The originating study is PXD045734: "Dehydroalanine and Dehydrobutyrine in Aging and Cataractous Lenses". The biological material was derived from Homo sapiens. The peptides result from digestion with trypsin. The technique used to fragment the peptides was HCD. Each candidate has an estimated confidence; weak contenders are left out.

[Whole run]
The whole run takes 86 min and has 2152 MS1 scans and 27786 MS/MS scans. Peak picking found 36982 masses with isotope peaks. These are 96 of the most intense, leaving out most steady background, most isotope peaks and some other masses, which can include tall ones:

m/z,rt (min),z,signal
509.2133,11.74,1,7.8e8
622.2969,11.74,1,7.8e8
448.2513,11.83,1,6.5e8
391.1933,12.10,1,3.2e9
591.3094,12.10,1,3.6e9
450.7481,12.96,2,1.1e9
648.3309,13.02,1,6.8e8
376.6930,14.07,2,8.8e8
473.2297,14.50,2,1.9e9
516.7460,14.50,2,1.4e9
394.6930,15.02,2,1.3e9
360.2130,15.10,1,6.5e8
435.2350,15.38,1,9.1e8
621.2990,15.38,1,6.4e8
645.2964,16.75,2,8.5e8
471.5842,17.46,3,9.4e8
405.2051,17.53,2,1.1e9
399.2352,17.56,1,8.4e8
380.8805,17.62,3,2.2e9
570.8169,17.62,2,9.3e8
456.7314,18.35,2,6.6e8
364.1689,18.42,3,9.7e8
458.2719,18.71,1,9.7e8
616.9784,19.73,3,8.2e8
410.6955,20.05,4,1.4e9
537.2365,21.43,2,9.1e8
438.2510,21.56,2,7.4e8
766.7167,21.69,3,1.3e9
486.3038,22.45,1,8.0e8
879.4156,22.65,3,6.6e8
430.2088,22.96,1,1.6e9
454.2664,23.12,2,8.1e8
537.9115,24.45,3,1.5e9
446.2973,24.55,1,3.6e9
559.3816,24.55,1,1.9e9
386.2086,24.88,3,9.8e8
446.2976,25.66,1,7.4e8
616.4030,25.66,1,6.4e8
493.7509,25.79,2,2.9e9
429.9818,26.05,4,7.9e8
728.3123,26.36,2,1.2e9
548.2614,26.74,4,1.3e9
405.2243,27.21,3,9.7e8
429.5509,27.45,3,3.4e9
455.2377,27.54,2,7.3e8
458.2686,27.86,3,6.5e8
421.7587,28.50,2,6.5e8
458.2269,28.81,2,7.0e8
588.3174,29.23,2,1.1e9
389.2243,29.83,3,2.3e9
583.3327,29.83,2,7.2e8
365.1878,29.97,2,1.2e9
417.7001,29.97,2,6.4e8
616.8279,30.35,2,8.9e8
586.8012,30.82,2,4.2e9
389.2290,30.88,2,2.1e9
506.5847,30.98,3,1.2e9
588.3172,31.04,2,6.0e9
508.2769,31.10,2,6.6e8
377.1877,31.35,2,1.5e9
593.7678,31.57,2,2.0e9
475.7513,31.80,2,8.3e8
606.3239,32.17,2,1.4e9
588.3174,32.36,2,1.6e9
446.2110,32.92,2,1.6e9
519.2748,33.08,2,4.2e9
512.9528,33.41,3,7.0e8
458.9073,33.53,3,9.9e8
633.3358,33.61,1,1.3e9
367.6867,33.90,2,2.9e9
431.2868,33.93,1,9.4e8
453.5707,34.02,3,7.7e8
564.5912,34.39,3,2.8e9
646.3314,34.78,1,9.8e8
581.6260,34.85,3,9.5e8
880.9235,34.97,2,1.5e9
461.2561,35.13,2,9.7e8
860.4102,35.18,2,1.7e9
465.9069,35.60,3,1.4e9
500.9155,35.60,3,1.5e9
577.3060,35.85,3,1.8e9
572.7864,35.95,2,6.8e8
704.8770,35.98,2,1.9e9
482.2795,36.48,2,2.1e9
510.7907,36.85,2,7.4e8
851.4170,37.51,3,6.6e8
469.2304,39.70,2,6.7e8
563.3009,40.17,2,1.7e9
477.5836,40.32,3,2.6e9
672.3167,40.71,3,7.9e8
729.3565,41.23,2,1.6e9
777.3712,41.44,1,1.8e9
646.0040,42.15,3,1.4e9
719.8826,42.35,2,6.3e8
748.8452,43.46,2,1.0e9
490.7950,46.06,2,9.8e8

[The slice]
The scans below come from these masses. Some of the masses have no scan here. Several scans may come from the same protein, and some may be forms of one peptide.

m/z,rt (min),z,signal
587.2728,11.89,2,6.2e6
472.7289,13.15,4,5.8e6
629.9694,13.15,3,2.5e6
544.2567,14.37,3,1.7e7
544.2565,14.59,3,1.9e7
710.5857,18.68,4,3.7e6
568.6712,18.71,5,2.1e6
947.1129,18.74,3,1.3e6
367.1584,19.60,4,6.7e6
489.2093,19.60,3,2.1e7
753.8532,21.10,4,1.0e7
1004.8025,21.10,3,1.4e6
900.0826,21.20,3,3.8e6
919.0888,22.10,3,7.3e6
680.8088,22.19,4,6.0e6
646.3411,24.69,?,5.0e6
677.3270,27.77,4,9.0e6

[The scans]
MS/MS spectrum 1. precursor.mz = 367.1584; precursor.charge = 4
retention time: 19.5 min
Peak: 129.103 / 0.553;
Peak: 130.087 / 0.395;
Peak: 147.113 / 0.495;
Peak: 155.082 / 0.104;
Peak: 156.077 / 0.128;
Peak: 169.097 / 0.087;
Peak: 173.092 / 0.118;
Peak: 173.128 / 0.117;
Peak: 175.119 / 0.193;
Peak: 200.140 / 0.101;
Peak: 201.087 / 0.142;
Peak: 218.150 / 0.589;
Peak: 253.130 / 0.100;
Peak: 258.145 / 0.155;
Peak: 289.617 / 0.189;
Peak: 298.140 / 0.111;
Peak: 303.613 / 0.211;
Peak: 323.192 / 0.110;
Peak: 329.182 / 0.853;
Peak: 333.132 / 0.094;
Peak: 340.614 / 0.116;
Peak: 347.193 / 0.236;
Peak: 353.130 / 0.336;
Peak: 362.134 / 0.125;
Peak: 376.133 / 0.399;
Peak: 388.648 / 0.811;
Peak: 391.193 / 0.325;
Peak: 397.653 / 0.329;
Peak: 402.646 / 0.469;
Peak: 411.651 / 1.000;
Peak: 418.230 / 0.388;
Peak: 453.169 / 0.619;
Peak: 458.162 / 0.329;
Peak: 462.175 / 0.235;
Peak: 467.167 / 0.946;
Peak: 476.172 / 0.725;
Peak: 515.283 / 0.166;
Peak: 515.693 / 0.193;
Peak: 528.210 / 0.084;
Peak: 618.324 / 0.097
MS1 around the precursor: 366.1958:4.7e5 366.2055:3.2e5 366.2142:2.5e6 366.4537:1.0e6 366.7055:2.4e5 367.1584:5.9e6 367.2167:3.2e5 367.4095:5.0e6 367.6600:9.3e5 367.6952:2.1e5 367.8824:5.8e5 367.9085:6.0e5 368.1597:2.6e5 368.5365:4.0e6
Sequence: ESEPQAAAEPAEAK plus a calcium ion in place of two protons (+37.947 Da), site not determined - 40%
Protein: Brain acid soluble protein 1 (BASP1, P80723), if the peptide is right
Fragment ions: y3-H2O at 329.182, y2 at 218.150, y1-H2O at 129.103, y1 at 147.113, y1-NH3 at 130.087, y4 at 418.230, y3 at 347.193, y5 at 515.283, y5 2+ at 258.145, int AEP at 298.140, y2-H2O at 200.140

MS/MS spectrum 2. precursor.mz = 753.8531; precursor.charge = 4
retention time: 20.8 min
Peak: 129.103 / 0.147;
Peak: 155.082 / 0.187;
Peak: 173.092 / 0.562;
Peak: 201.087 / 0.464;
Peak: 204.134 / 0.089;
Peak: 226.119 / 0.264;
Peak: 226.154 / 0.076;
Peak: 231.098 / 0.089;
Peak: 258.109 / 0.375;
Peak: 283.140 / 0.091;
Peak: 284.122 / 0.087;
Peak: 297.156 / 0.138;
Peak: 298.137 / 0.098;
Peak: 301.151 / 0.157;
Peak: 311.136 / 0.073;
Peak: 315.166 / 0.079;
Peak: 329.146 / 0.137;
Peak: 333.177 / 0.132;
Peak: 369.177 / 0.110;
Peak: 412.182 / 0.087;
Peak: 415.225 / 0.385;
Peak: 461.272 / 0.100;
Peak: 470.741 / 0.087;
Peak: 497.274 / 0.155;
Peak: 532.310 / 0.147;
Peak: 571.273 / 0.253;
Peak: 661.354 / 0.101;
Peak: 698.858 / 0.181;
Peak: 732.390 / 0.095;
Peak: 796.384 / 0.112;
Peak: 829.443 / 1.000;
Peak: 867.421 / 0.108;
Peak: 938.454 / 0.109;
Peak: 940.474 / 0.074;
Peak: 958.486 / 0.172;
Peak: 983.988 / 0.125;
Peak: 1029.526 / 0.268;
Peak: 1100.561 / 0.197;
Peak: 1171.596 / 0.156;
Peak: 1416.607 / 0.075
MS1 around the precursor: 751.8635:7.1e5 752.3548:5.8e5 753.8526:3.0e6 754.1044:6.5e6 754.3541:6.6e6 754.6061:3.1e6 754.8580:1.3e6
Sequence: AEGAATEEEGTPKESEPQAAAEPAEAKEGK - 99%
Protein: Brain acid soluble protein 1 (BASP1, P80723)
Fragment ions: y8 at 829.443, a2 at 173.092, b2 at 201.087, y8 2+ at 415.225, b3 at 258.109, y10 at 1029.526, int PQ at 226.119, int PKESE at 571.273, y11 at 1100.561, y14 2+ at 698.858, y9 at 958.486, a4 at 301.151, y12 at 1171.596, int PAEAK at 497.274, y1-H2O at 129.103, y5 at 532.310, int PQA at 297.156, b4 at 329.146, y3 at 333.177, y19 2+ at 983.988, int AAEP at 369.177, y6 at 661.354, y4 at 461.272, y7 at 732.390, y2 at 204.134, int TE at 231.098, y9-H2O 2+ at 470.741, y3-H2O at 315.166, int PK at 226.154, y9-H2O at 940.474, b4-H2O at 311.136

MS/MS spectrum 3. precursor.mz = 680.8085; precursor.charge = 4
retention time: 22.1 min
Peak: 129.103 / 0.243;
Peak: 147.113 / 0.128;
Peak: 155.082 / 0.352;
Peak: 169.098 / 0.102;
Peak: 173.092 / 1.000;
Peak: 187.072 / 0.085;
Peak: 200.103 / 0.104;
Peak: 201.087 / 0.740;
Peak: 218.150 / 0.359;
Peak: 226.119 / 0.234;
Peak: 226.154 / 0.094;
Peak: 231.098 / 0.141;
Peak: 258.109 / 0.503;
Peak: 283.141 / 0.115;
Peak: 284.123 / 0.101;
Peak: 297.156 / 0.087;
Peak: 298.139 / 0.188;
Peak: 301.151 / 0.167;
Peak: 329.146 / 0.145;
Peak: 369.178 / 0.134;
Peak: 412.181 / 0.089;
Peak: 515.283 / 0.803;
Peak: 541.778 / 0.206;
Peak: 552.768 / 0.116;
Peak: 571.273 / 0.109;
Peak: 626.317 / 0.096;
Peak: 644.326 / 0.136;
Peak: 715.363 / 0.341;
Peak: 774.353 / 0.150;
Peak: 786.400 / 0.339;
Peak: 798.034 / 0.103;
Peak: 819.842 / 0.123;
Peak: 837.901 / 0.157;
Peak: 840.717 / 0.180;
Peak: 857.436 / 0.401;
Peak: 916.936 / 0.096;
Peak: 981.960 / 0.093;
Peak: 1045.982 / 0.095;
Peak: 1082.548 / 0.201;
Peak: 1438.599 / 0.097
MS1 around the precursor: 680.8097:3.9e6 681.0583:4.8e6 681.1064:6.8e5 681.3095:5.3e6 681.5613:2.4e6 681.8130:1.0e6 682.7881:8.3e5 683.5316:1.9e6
Against scan 2, the neutral mass is about 292.18 Da lighter. Shared peaks include scan 2's b2, b3 and b4. Shifted by that mass, divided by the ion's charge: scan 2's y19 2+ to 837.901 (y16 2+ here).
Sequence: AEGAATEEEGTPKESEPQAAAEPAEAK with a sodium ion in place of a proton (+21.982 Da); the site is not settled - 90%
Protein: Brain acid soluble protein 1 (BASP1, P80723)
Fragment ions: a2 at 173.092, y5 at 515.283, b2 at 201.087, b3 at 258.109, y9 at 857.436, y2 at 218.150, y7 at 715.363, y8 at 786.400, y1-H2O at 129.103, int PQ at 226.119, y11 2+ at 541.778, y11 at 1082.548, int AEP at 298.139, y25 3+ at 840.717, a4 at 301.151, y16 2+ at 837.901, y22 3+ at 774.353, b4 at 329.146, int TE at 231.098, y6 at 644.326, int AAEP at 369.178, y1 at 147.113, b16 2+ at 819.842, int QA at 200.103, y23 3+ at 798.034, int PA at 169.098, y18 2+ at 916.936, y6-H2O at 626.317, y20 2+ at 1045.982, int PK at 226.154, int PQA at 297.156, int EG at 187.072

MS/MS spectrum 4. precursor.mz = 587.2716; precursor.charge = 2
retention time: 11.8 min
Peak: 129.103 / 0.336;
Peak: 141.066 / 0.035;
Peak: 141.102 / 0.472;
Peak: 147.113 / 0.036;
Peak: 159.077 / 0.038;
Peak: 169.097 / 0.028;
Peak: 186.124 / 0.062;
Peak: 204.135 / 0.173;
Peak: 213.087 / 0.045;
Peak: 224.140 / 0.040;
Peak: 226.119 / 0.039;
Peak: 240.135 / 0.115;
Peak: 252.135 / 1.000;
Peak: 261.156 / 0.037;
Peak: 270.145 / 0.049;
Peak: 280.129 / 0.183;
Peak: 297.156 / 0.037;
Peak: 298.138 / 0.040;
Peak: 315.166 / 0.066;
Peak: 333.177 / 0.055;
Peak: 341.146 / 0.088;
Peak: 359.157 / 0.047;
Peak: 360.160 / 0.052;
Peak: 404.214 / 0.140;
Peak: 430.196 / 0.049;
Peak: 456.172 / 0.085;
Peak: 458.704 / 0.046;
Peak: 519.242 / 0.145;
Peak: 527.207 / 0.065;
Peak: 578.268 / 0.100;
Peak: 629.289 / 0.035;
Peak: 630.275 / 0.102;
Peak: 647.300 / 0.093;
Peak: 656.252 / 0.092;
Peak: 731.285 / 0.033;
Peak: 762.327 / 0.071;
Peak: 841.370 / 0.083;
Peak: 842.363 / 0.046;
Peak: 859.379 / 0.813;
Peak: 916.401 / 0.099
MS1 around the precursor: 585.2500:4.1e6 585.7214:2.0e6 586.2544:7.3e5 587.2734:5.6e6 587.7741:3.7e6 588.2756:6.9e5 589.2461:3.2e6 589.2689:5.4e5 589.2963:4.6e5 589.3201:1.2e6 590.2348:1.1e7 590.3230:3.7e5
Sequence: [+57.0215]-EKPDQDAEGK - 65%; else EK[+57.0215]PDQDAEGK - 5%
The site of the modification is ambiguous.
Protein: Brain acid soluble protein 1 (BASP1, P80723), if the peptide is right
Fragment ions (first sequence): y8 at 859.379, y1-H2O at 129.103, y2 at 204.135, y5 at 519.242, y4 at 404.214, y6-NH3 at 630.275, precursor-H2O 2+ at 578.268, y6 at 647.300, int PDQDAE at 656.252, int PDQ at 341.146, int PDQD at 456.172, b7 at 841.370, y7 at 762.327, b2 at 315.166, int PDQDA at 527.207, y2-H2O at 186.124, y3 at 333.177, y8 2+ at 430.196, int PD at 213.087, b2-NH3 at 298.138, a1 at 159.077, b2-H2O at 297.156, y1 at 147.113, y6-H2O at 629.289

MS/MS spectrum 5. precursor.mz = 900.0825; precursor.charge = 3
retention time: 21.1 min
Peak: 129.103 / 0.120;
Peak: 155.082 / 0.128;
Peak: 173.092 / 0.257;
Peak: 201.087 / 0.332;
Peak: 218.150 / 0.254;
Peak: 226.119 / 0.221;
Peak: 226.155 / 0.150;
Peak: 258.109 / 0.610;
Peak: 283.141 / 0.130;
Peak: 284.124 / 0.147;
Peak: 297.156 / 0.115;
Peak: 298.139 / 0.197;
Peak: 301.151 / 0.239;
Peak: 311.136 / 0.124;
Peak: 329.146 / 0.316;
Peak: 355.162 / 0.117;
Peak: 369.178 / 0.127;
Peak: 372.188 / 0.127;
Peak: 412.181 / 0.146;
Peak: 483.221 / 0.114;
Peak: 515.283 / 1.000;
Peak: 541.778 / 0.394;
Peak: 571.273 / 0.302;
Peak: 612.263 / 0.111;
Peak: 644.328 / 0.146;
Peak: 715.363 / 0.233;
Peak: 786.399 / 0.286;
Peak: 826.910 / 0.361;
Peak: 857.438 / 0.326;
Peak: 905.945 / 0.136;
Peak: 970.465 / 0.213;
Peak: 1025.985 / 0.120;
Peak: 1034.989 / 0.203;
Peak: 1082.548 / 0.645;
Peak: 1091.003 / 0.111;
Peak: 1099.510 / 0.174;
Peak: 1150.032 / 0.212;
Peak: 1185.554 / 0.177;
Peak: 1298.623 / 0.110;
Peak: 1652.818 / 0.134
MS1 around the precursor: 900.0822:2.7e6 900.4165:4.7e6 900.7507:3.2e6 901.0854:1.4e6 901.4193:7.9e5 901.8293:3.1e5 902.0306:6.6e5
Relative to scan 3, the neutral mass is about 21.98 Da lighter. Recurring here: scan 3's y2, y5, y6, y7, y8, y9, y11 and y11 2+. Shifted by that mass, divided by the ion's charge: scan 3's y16 2+ to 826.910, y18 2+ to 905.945, y20 2+ to 1034.989.
Sequence: AEGAATEEEGTPKESEPQAAAEPAEAK - 99%
Protein: Brain acid soluble protein 1 (BASP1, P80723)
Fragment ions: y5 at 515.283, y11 at 1082.548, b3 at 258.109, y11 2+ at 541.778, y16 2+ at 826.910, b2 at 201.087, y9 at 857.438, b4 at 329.146, int PKESE at 571.273, y8 at 786.399, a2 at 173.092, y2 at 218.150, a4 at 301.151, y7 at 715.363, int PQ at 226.119, y19 2+ at 970.465, y22 2+ at 1150.032, y20 2+ at 1034.989, int AEP at 298.139, y23 2+ at 1185.554, y21 2+ at 1099.510, int PK at 226.155, y6 at 644.328, y18 2+ at 905.945, y16 at 1652.818, int AAEP at 369.178, b4-H2O at 311.136, y1-H2O at 129.103, y20-H2O 2+ at 1025.985, int EPQ at 355.162, int PQA at 297.156, b6-H2O at 483.221, y21-NH3 2+ at 1091.003, b7-H2O at 612.263, y13 at 1298.623

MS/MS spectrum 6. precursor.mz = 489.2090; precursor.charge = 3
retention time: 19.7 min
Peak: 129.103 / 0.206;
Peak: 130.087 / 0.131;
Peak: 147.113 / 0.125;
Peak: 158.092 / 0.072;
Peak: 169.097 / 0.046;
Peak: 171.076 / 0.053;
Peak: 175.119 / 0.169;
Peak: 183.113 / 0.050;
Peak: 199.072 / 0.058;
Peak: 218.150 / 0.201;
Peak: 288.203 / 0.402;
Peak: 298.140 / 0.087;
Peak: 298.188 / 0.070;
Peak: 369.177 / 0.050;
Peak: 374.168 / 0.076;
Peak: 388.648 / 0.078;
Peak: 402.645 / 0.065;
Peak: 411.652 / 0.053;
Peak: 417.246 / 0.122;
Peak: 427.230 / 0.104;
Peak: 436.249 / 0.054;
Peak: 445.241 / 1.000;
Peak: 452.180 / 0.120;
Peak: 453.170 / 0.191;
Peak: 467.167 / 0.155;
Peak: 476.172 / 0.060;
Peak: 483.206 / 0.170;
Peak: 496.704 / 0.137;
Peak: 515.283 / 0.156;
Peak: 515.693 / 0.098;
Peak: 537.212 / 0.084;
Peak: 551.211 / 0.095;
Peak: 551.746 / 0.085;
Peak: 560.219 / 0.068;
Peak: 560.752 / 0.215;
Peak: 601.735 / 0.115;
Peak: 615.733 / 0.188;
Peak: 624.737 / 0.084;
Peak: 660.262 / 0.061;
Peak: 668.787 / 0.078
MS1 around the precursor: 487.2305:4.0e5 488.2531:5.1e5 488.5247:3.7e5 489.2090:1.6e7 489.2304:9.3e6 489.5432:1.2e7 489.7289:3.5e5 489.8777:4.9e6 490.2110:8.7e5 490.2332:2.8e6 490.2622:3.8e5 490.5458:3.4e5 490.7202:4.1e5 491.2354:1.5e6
Sequence: ESEPQAAAEPAEAK with a calcium ion in place of two protons (+37.947 Da) (unlocalised) - 40%
Protein: Brain acid soluble protein 1 (BASP1, P80723), if the peptide is right
Fragment ions: y1-H2O at 129.103, y2 at 218.150, precursor-H2O 3+ at 483.206, y5 at 515.283, y1-NH3 at 130.087, y1 at 147.113, y13 2+ at 668.787, y13-NH3 2+ at 660.262, b2-H2O at 199.072

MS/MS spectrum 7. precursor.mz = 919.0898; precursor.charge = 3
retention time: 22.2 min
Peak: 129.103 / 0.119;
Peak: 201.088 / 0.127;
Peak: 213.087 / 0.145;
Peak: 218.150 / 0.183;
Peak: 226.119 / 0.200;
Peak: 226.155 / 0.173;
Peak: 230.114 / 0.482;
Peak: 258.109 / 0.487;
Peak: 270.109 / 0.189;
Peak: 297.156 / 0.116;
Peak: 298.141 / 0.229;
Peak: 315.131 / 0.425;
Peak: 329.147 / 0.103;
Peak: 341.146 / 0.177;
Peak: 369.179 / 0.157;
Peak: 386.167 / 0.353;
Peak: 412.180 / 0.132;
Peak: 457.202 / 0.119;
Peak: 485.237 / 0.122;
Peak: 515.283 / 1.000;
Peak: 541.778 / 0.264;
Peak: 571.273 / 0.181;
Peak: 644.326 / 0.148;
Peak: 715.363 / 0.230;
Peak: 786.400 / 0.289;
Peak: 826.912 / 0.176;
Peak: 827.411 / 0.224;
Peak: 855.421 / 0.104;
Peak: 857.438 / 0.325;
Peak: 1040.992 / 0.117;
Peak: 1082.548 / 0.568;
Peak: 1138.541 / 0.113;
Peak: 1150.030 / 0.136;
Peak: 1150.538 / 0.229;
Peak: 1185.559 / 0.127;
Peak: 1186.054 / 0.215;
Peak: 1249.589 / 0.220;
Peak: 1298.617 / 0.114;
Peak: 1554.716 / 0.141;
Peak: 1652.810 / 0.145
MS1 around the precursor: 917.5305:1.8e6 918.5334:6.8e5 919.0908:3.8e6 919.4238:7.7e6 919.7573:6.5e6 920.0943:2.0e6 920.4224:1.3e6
Against scan 5, this peptide measures about 57.02 Da heavier. The peaks in common include that scan's y9, y11, y11 2+, y13, y16, y16 2+, y22 2+ and y23 2+. Shifted by that mass: that scan's b2 to 258.109, b3 to 315.131, b4 to 386.167.
Sequence: [+57.0215]-AEGAATEEEGTPKESEPQAAAEPAEAK - 65%; else AE[+57.0215]GAATEEEGTPKESEPQAAAEPAEAK - 5%
The site of the modification is ambiguous.
Protein: Brain acid soluble protein 1 (BASP1, P80723), if the peptide is right
Fragment ions (first sequence): y5 at 515.283, y11 at 1082.548, b2 at 258.109, a2 at 230.114, b3 at 315.131, b4 at 386.167, y9 at 857.438, y8 at 786.400, y11 2+ at 541.778, y7 at 715.363, int AEP at 298.141, y22 2+ 13C at 1150.538, y16 2+ 13C at 827.411, y25 2+ at 1249.589, y23 2+ 13C at 1186.054, int PQ at 226.119, y2 at 218.150, int PKESE at 571.273, y16 2+ at 826.912, int PK at 226.155, int AAEP at 369.179, y6 at 644.326, y16 at 1652.810, y22 2+ at 1150.030, int AE at 201.088, y23 2+ at 1185.559, y1-H2O at 129.103, b5 at 457.202, int PQA at 297.156, y13 at 1298.617, int EGAA at 329.147

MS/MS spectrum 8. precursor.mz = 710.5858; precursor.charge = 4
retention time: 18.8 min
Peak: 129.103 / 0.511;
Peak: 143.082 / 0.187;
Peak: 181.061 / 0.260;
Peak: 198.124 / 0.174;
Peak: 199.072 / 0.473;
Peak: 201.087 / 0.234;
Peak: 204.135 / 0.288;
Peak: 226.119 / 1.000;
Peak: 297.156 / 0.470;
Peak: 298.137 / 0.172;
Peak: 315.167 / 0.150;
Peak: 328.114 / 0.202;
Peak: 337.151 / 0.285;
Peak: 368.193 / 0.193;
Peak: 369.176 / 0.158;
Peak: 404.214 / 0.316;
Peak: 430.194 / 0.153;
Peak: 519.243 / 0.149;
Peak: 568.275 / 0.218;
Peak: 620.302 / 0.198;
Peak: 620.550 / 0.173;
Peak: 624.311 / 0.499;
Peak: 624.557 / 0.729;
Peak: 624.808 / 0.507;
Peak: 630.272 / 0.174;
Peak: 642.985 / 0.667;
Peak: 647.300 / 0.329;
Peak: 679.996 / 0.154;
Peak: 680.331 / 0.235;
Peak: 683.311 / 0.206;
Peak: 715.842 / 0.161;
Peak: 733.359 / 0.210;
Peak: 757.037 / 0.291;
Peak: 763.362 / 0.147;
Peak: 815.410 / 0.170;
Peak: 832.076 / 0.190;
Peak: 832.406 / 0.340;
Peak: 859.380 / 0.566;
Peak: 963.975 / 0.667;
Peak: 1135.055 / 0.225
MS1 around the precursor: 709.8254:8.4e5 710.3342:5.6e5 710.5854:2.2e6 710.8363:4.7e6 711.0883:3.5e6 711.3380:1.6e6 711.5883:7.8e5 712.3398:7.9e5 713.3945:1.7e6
Sequence: ESEPQAAAEPAEAKEGKEKPDQDAEGK - 90%
Protein: Brain acid soluble protein 1 (BASP1, P80723)
Fragment ions: int PQ at 226.119, y24 4+ 13C at 624.557, y18 3+ at 642.985, y18 2+ at 963.975, y8 at 859.380, y1-H2O at 129.103, y24 4+ 13C2 at 624.808, y24 4+ at 624.311, b2-H2O at 199.072, int PQA at 297.156, y24 3+ 13C at 832.406, y6 at 647.300, y4 at 404.214, y22 3+ at 757.037, y2 at 204.135, int AE at 201.087, y22 2+ at 1135.055, int PQAAAE at 568.275, y21 3+ at 733.359, b3-H2O at 328.114, int PQAA at 368.193, y24 3+ at 832.076, int AA at 143.082, y6-NH3 at 630.272, int PQ-CO at 198.124, y15 2+ at 815.410, y13 2+ at 715.842, int AAEP at 369.176, y8 2+ at 430.194, y3-H2O at 315.167, y5 at 519.243

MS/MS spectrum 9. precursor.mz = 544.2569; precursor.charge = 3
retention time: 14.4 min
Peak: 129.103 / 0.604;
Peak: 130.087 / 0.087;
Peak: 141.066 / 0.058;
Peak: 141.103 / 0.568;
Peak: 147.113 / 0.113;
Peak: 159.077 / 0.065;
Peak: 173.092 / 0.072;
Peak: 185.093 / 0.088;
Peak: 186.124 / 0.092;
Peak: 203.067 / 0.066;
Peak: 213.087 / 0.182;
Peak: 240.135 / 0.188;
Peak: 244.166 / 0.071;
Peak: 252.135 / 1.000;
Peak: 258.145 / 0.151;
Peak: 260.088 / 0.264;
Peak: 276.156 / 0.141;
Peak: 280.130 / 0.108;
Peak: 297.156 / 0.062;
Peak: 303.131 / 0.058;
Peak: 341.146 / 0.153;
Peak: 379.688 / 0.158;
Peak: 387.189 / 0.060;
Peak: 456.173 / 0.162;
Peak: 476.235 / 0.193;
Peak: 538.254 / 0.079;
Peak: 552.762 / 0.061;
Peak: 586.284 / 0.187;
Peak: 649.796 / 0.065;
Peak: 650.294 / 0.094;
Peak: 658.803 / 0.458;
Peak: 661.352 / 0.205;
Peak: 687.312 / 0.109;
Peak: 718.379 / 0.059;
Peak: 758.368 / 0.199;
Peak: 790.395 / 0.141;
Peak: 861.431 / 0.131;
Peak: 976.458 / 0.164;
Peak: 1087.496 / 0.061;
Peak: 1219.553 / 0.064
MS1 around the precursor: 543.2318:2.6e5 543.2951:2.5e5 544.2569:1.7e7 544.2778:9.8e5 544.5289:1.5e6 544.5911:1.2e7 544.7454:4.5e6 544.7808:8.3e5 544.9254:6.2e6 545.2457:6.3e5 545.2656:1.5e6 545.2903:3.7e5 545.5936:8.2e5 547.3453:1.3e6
Sequence: [+57.0215]-EKPDQDAEGKAEEK - 65%; else E[+57.0215]KPDQDAEGKAEEK - 5%
The site of the modification is ambiguous.
Protein: Brain acid soluble protein 1 (BASP1, P80723), if the peptide is right
Fragment ions (first sequence): y1-H2O at 129.103, y12 2+ at 658.803, y6 at 661.352, y4 at 476.235, y9 at 976.458, int PDQD at 456.173, int PDQ at 341.146, y2-H2O at 258.145, y7 at 790.395, y2 at 276.156, y8 at 861.431, y1 at 147.113, y12-NH3 2+ at 650.294, y1-NH3 at 130.087, precursor-H2O 3+ at 538.254, y12-H2O 2+ at 649.796, a1 at 159.077, y11 at 1219.553, b2-H2O at 297.156, y10 2+ at 552.762, y10-NH3 at 1087.496, y3-H2O at 387.189

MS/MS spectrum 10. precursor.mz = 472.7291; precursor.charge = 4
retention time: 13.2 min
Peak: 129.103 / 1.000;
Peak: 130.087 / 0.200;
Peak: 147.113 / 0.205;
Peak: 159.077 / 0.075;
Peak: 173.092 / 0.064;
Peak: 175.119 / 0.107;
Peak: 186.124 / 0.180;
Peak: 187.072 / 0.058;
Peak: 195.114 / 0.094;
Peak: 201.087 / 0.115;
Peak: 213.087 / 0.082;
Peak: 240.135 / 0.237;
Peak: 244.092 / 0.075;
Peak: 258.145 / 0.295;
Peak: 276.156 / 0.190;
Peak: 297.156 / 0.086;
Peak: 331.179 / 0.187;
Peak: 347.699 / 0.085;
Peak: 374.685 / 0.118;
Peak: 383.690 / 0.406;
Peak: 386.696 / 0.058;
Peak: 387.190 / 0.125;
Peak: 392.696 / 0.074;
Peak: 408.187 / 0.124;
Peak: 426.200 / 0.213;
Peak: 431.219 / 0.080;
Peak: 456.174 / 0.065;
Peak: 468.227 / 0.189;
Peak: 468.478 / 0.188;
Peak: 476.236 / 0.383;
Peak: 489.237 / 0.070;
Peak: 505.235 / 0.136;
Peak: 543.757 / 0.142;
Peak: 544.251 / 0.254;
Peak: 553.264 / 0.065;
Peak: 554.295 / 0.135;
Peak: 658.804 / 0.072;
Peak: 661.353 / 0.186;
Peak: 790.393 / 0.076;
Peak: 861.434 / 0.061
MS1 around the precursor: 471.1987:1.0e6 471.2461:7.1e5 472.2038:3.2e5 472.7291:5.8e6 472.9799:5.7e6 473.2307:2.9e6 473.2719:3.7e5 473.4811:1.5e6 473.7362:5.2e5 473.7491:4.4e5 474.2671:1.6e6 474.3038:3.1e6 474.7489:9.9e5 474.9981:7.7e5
Sequence: EGKEKPDQDAEGKAEEK - 99%
Protein: Brain acid soluble protein 1 (BASP1, P80723)
Fragment ions: y1-H2O at 129.103, b7-H2O 2+ at 383.690, y4 at 476.236, y2-H2O at 258.145, y10-NH3 2+ at 544.251, b4-H2O at 426.200, y1 at 147.113, y1-NH3 at 130.087, y2 at 276.156, precursor-H2O 4+ at 468.227, precursor-H2O 4+ 13C at 468.478, y6 2+ at 331.179, y6 at 661.353, int GK at 186.124, y10-H2O 2+ at 543.757, b9-H2O 2+ at 505.235, b5-H2O at 554.295, y3-H2O at 387.190, int AE at 201.087, b3-H2O at 297.156, int PD at 213.087, y8 2+ at 431.219, y7 at 790.393, a2 at 159.077, int DQ at 244.092, b7 2+ at 392.696, y12 2+ at 658.804, int PDQD at 456.174, int AE-CO at 173.092, y8 at 861.434, y7-H2O 2+ at 386.696, b2 at 187.072

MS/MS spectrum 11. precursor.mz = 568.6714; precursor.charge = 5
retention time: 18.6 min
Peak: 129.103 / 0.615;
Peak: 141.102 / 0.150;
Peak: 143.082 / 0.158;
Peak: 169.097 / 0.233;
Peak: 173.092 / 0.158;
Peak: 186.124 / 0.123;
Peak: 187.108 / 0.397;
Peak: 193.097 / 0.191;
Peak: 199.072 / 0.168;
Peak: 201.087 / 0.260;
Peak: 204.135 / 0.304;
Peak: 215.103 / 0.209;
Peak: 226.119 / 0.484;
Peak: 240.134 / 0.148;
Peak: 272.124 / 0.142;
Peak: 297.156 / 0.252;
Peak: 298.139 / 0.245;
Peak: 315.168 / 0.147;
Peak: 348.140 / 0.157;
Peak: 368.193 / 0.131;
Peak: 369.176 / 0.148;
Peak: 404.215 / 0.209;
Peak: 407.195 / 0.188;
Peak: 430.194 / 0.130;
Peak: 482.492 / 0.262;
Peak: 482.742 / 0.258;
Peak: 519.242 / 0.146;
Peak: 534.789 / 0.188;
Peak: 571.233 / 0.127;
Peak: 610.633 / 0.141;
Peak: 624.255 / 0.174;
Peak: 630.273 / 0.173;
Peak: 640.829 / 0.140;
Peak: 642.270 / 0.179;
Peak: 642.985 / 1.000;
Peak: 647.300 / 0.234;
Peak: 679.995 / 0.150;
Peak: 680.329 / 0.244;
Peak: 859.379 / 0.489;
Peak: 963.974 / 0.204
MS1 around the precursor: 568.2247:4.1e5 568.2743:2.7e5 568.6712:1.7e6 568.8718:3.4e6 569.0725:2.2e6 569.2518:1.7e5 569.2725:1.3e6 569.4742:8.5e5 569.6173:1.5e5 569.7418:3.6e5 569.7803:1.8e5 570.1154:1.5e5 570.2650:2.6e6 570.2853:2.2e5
Same neutral mass as scan 8, at another charge and at about the same time. Shared peaks include scan 8's y2, y4, y5, y6, y8, y8 2+, y18 2+ and y18 3+.
Sequence: ESEPQAAAEPAEAKEGKEKPDQDAEGK - 90%
Protein: Brain acid soluble protein 1 (BASP1, P80723)
Fragment ions: y18 3+ at 642.985, y1-H2O at 129.103, y8 at 859.379, int PQ at 226.119, y2-NH3 at 187.108, y2 at 204.135, int AE at 201.087, int PQA at 297.156, int AEP at 298.139, y6 at 647.300, int PA at 169.097, y4 at 404.215, y18 2+ at 963.974, b6 at 642.270, y6-NH3 at 630.273, b2-H2O at 199.072, int AA at 143.082, int AE-CO at 173.092, int PA-CO at 141.102, int AAEP at 369.176, y3-H2O at 315.168, y5 at 519.242, int AAE at 272.124, y17 3+ at 610.633, int PQAA at 368.193, y8 2+ at 430.194, b5 at 571.233, y2-H2O at 186.124

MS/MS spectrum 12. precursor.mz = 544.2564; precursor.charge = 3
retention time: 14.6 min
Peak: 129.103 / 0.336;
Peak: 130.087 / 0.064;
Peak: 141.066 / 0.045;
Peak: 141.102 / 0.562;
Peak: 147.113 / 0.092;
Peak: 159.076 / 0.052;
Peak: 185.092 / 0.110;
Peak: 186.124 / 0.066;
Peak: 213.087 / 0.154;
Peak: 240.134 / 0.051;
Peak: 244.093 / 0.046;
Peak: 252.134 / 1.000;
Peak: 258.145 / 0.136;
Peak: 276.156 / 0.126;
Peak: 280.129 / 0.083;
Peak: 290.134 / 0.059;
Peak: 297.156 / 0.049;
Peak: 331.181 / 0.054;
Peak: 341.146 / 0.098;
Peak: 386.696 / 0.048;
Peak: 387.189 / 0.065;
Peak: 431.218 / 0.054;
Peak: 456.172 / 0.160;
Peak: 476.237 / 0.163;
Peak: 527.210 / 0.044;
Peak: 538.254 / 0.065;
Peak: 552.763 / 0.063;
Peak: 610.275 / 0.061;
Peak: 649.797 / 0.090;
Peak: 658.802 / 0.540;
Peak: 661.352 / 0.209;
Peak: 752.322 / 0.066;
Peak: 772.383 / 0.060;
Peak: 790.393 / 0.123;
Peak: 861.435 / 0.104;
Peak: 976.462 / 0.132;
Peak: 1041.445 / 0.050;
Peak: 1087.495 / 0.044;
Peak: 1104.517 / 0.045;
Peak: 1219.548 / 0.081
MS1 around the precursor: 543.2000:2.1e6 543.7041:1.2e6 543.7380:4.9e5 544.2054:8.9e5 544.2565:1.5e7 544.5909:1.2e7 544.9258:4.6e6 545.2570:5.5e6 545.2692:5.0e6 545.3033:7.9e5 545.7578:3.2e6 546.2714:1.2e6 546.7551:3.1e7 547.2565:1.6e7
Relative to scan 10, the neutral mass is about 257.14 Da lighter. Recurring here: that scan's y2, y4, y6, y6 2+, y7, y8, y8 2+ and y12 2+.
Sequence: [+57.0215]-EKPDQDAEGKAEEK - 65%
Protein: Brain acid soluble protein 1 (BASP1, P80723), if the peptide is right
Fragment ions: y12 2+ at 658.802, y1-H2O at 129.103, y6 at 661.352, y4 at 476.237, int PDQD at 456.172, int PD at 213.087, y2-H2O at 258.145, y9 at 976.462, y2 at 276.156, y7 at 790.393, int PD-CO at 185.092, y8 at 861.435, int PDQ at 341.146, y1 at 147.113, y12-H2O 2+ at 649.797, y11 at 1219.548, int GK at 186.124, b6-H2O at 752.322, precursor-H2O 3+ at 538.254, y3-H2O at 387.189, y1-NH3 at 130.087, y10 2+ at 552.763, y11 2+ at 610.275, y7-H2O at 772.383, y8 2+ at 431.218, y6 2+ at 331.181, a1 at 159.076, b2-H2O at 297.156, y7-H2O 2+ at 386.696, int DQ at 244.093, y10 at 1104.517, y10-NH3 at 1087.495, int PDQDA at 527.210

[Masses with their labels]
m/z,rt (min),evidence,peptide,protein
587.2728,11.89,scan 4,[+57.0215]-EKPDQDAEGK (uncertain),"BASP1, if the peptide is right"
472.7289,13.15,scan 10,EGKEKPDQDAEGKAEEK,BASP1
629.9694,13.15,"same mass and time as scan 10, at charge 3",EGKEKPDQDAEGKAEEK,BASP1
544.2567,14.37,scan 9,[+57.0215]-EKPDQDAEGKAEEK (uncertain),"BASP1, if the peptide is right"
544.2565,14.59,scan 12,[+57.0215]-EKPDQDAEGKAEEK (uncertain),"BASP1, if the peptide is right"
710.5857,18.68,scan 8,ESEPQAAAEPAEAKEGKEKPDQDAEGK,BASP1
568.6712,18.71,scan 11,ESEPQAAAEPAEAKEGKEKPDQDAEGK,BASP1
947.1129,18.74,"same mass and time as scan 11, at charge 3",ESEPQAAAEPAEAKEGKEKPDQDAEGK,BASP1
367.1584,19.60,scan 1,"ESEPQAAAEPAEAK, carrying a calcium ion in place of two protons (+37.947 Da) at an undetermined site (only a guess)","BASP1, if the peptide is right"
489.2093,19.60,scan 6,"ESEPQAAAEPAEAK and a calcium ion in place of two protons (+37.947 Da), position not fixed by the fragments (only a guess)","BASP1, if the peptide is right"
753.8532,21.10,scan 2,AEGAATEEEGTPKESEPQAAAEPAEAKEGK,BASP1
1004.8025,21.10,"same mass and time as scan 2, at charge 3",AEGAATEEEGTPKESEPQAAAEPAEAKEGK,BASP1
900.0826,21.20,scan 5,AEGAATEEEGTPKESEPQAAAEPAEAK,BASP1
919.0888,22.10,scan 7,[+57.0215]-AEGAATEEEGTPKESEPQAAAEPAEAK (uncertain),"BASP1, if the peptide is right"
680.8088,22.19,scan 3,"AEGAATEEEGTPKESEPQAAAEPAEAK, carrying a sodium ion in place of a proton (+21.982 Da) at an undetermined site",BASP1
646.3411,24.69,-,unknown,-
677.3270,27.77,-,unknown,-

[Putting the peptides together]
- Scans 2, 3, 5, 8, 10 and 11: 4 peptides of Brain acid soluble protein 1 (BASP1, P80723). These scans cover residues 26-69 of its 227 residues. Scans 1, 4, 6, 7, 9 and 12 may belong here too.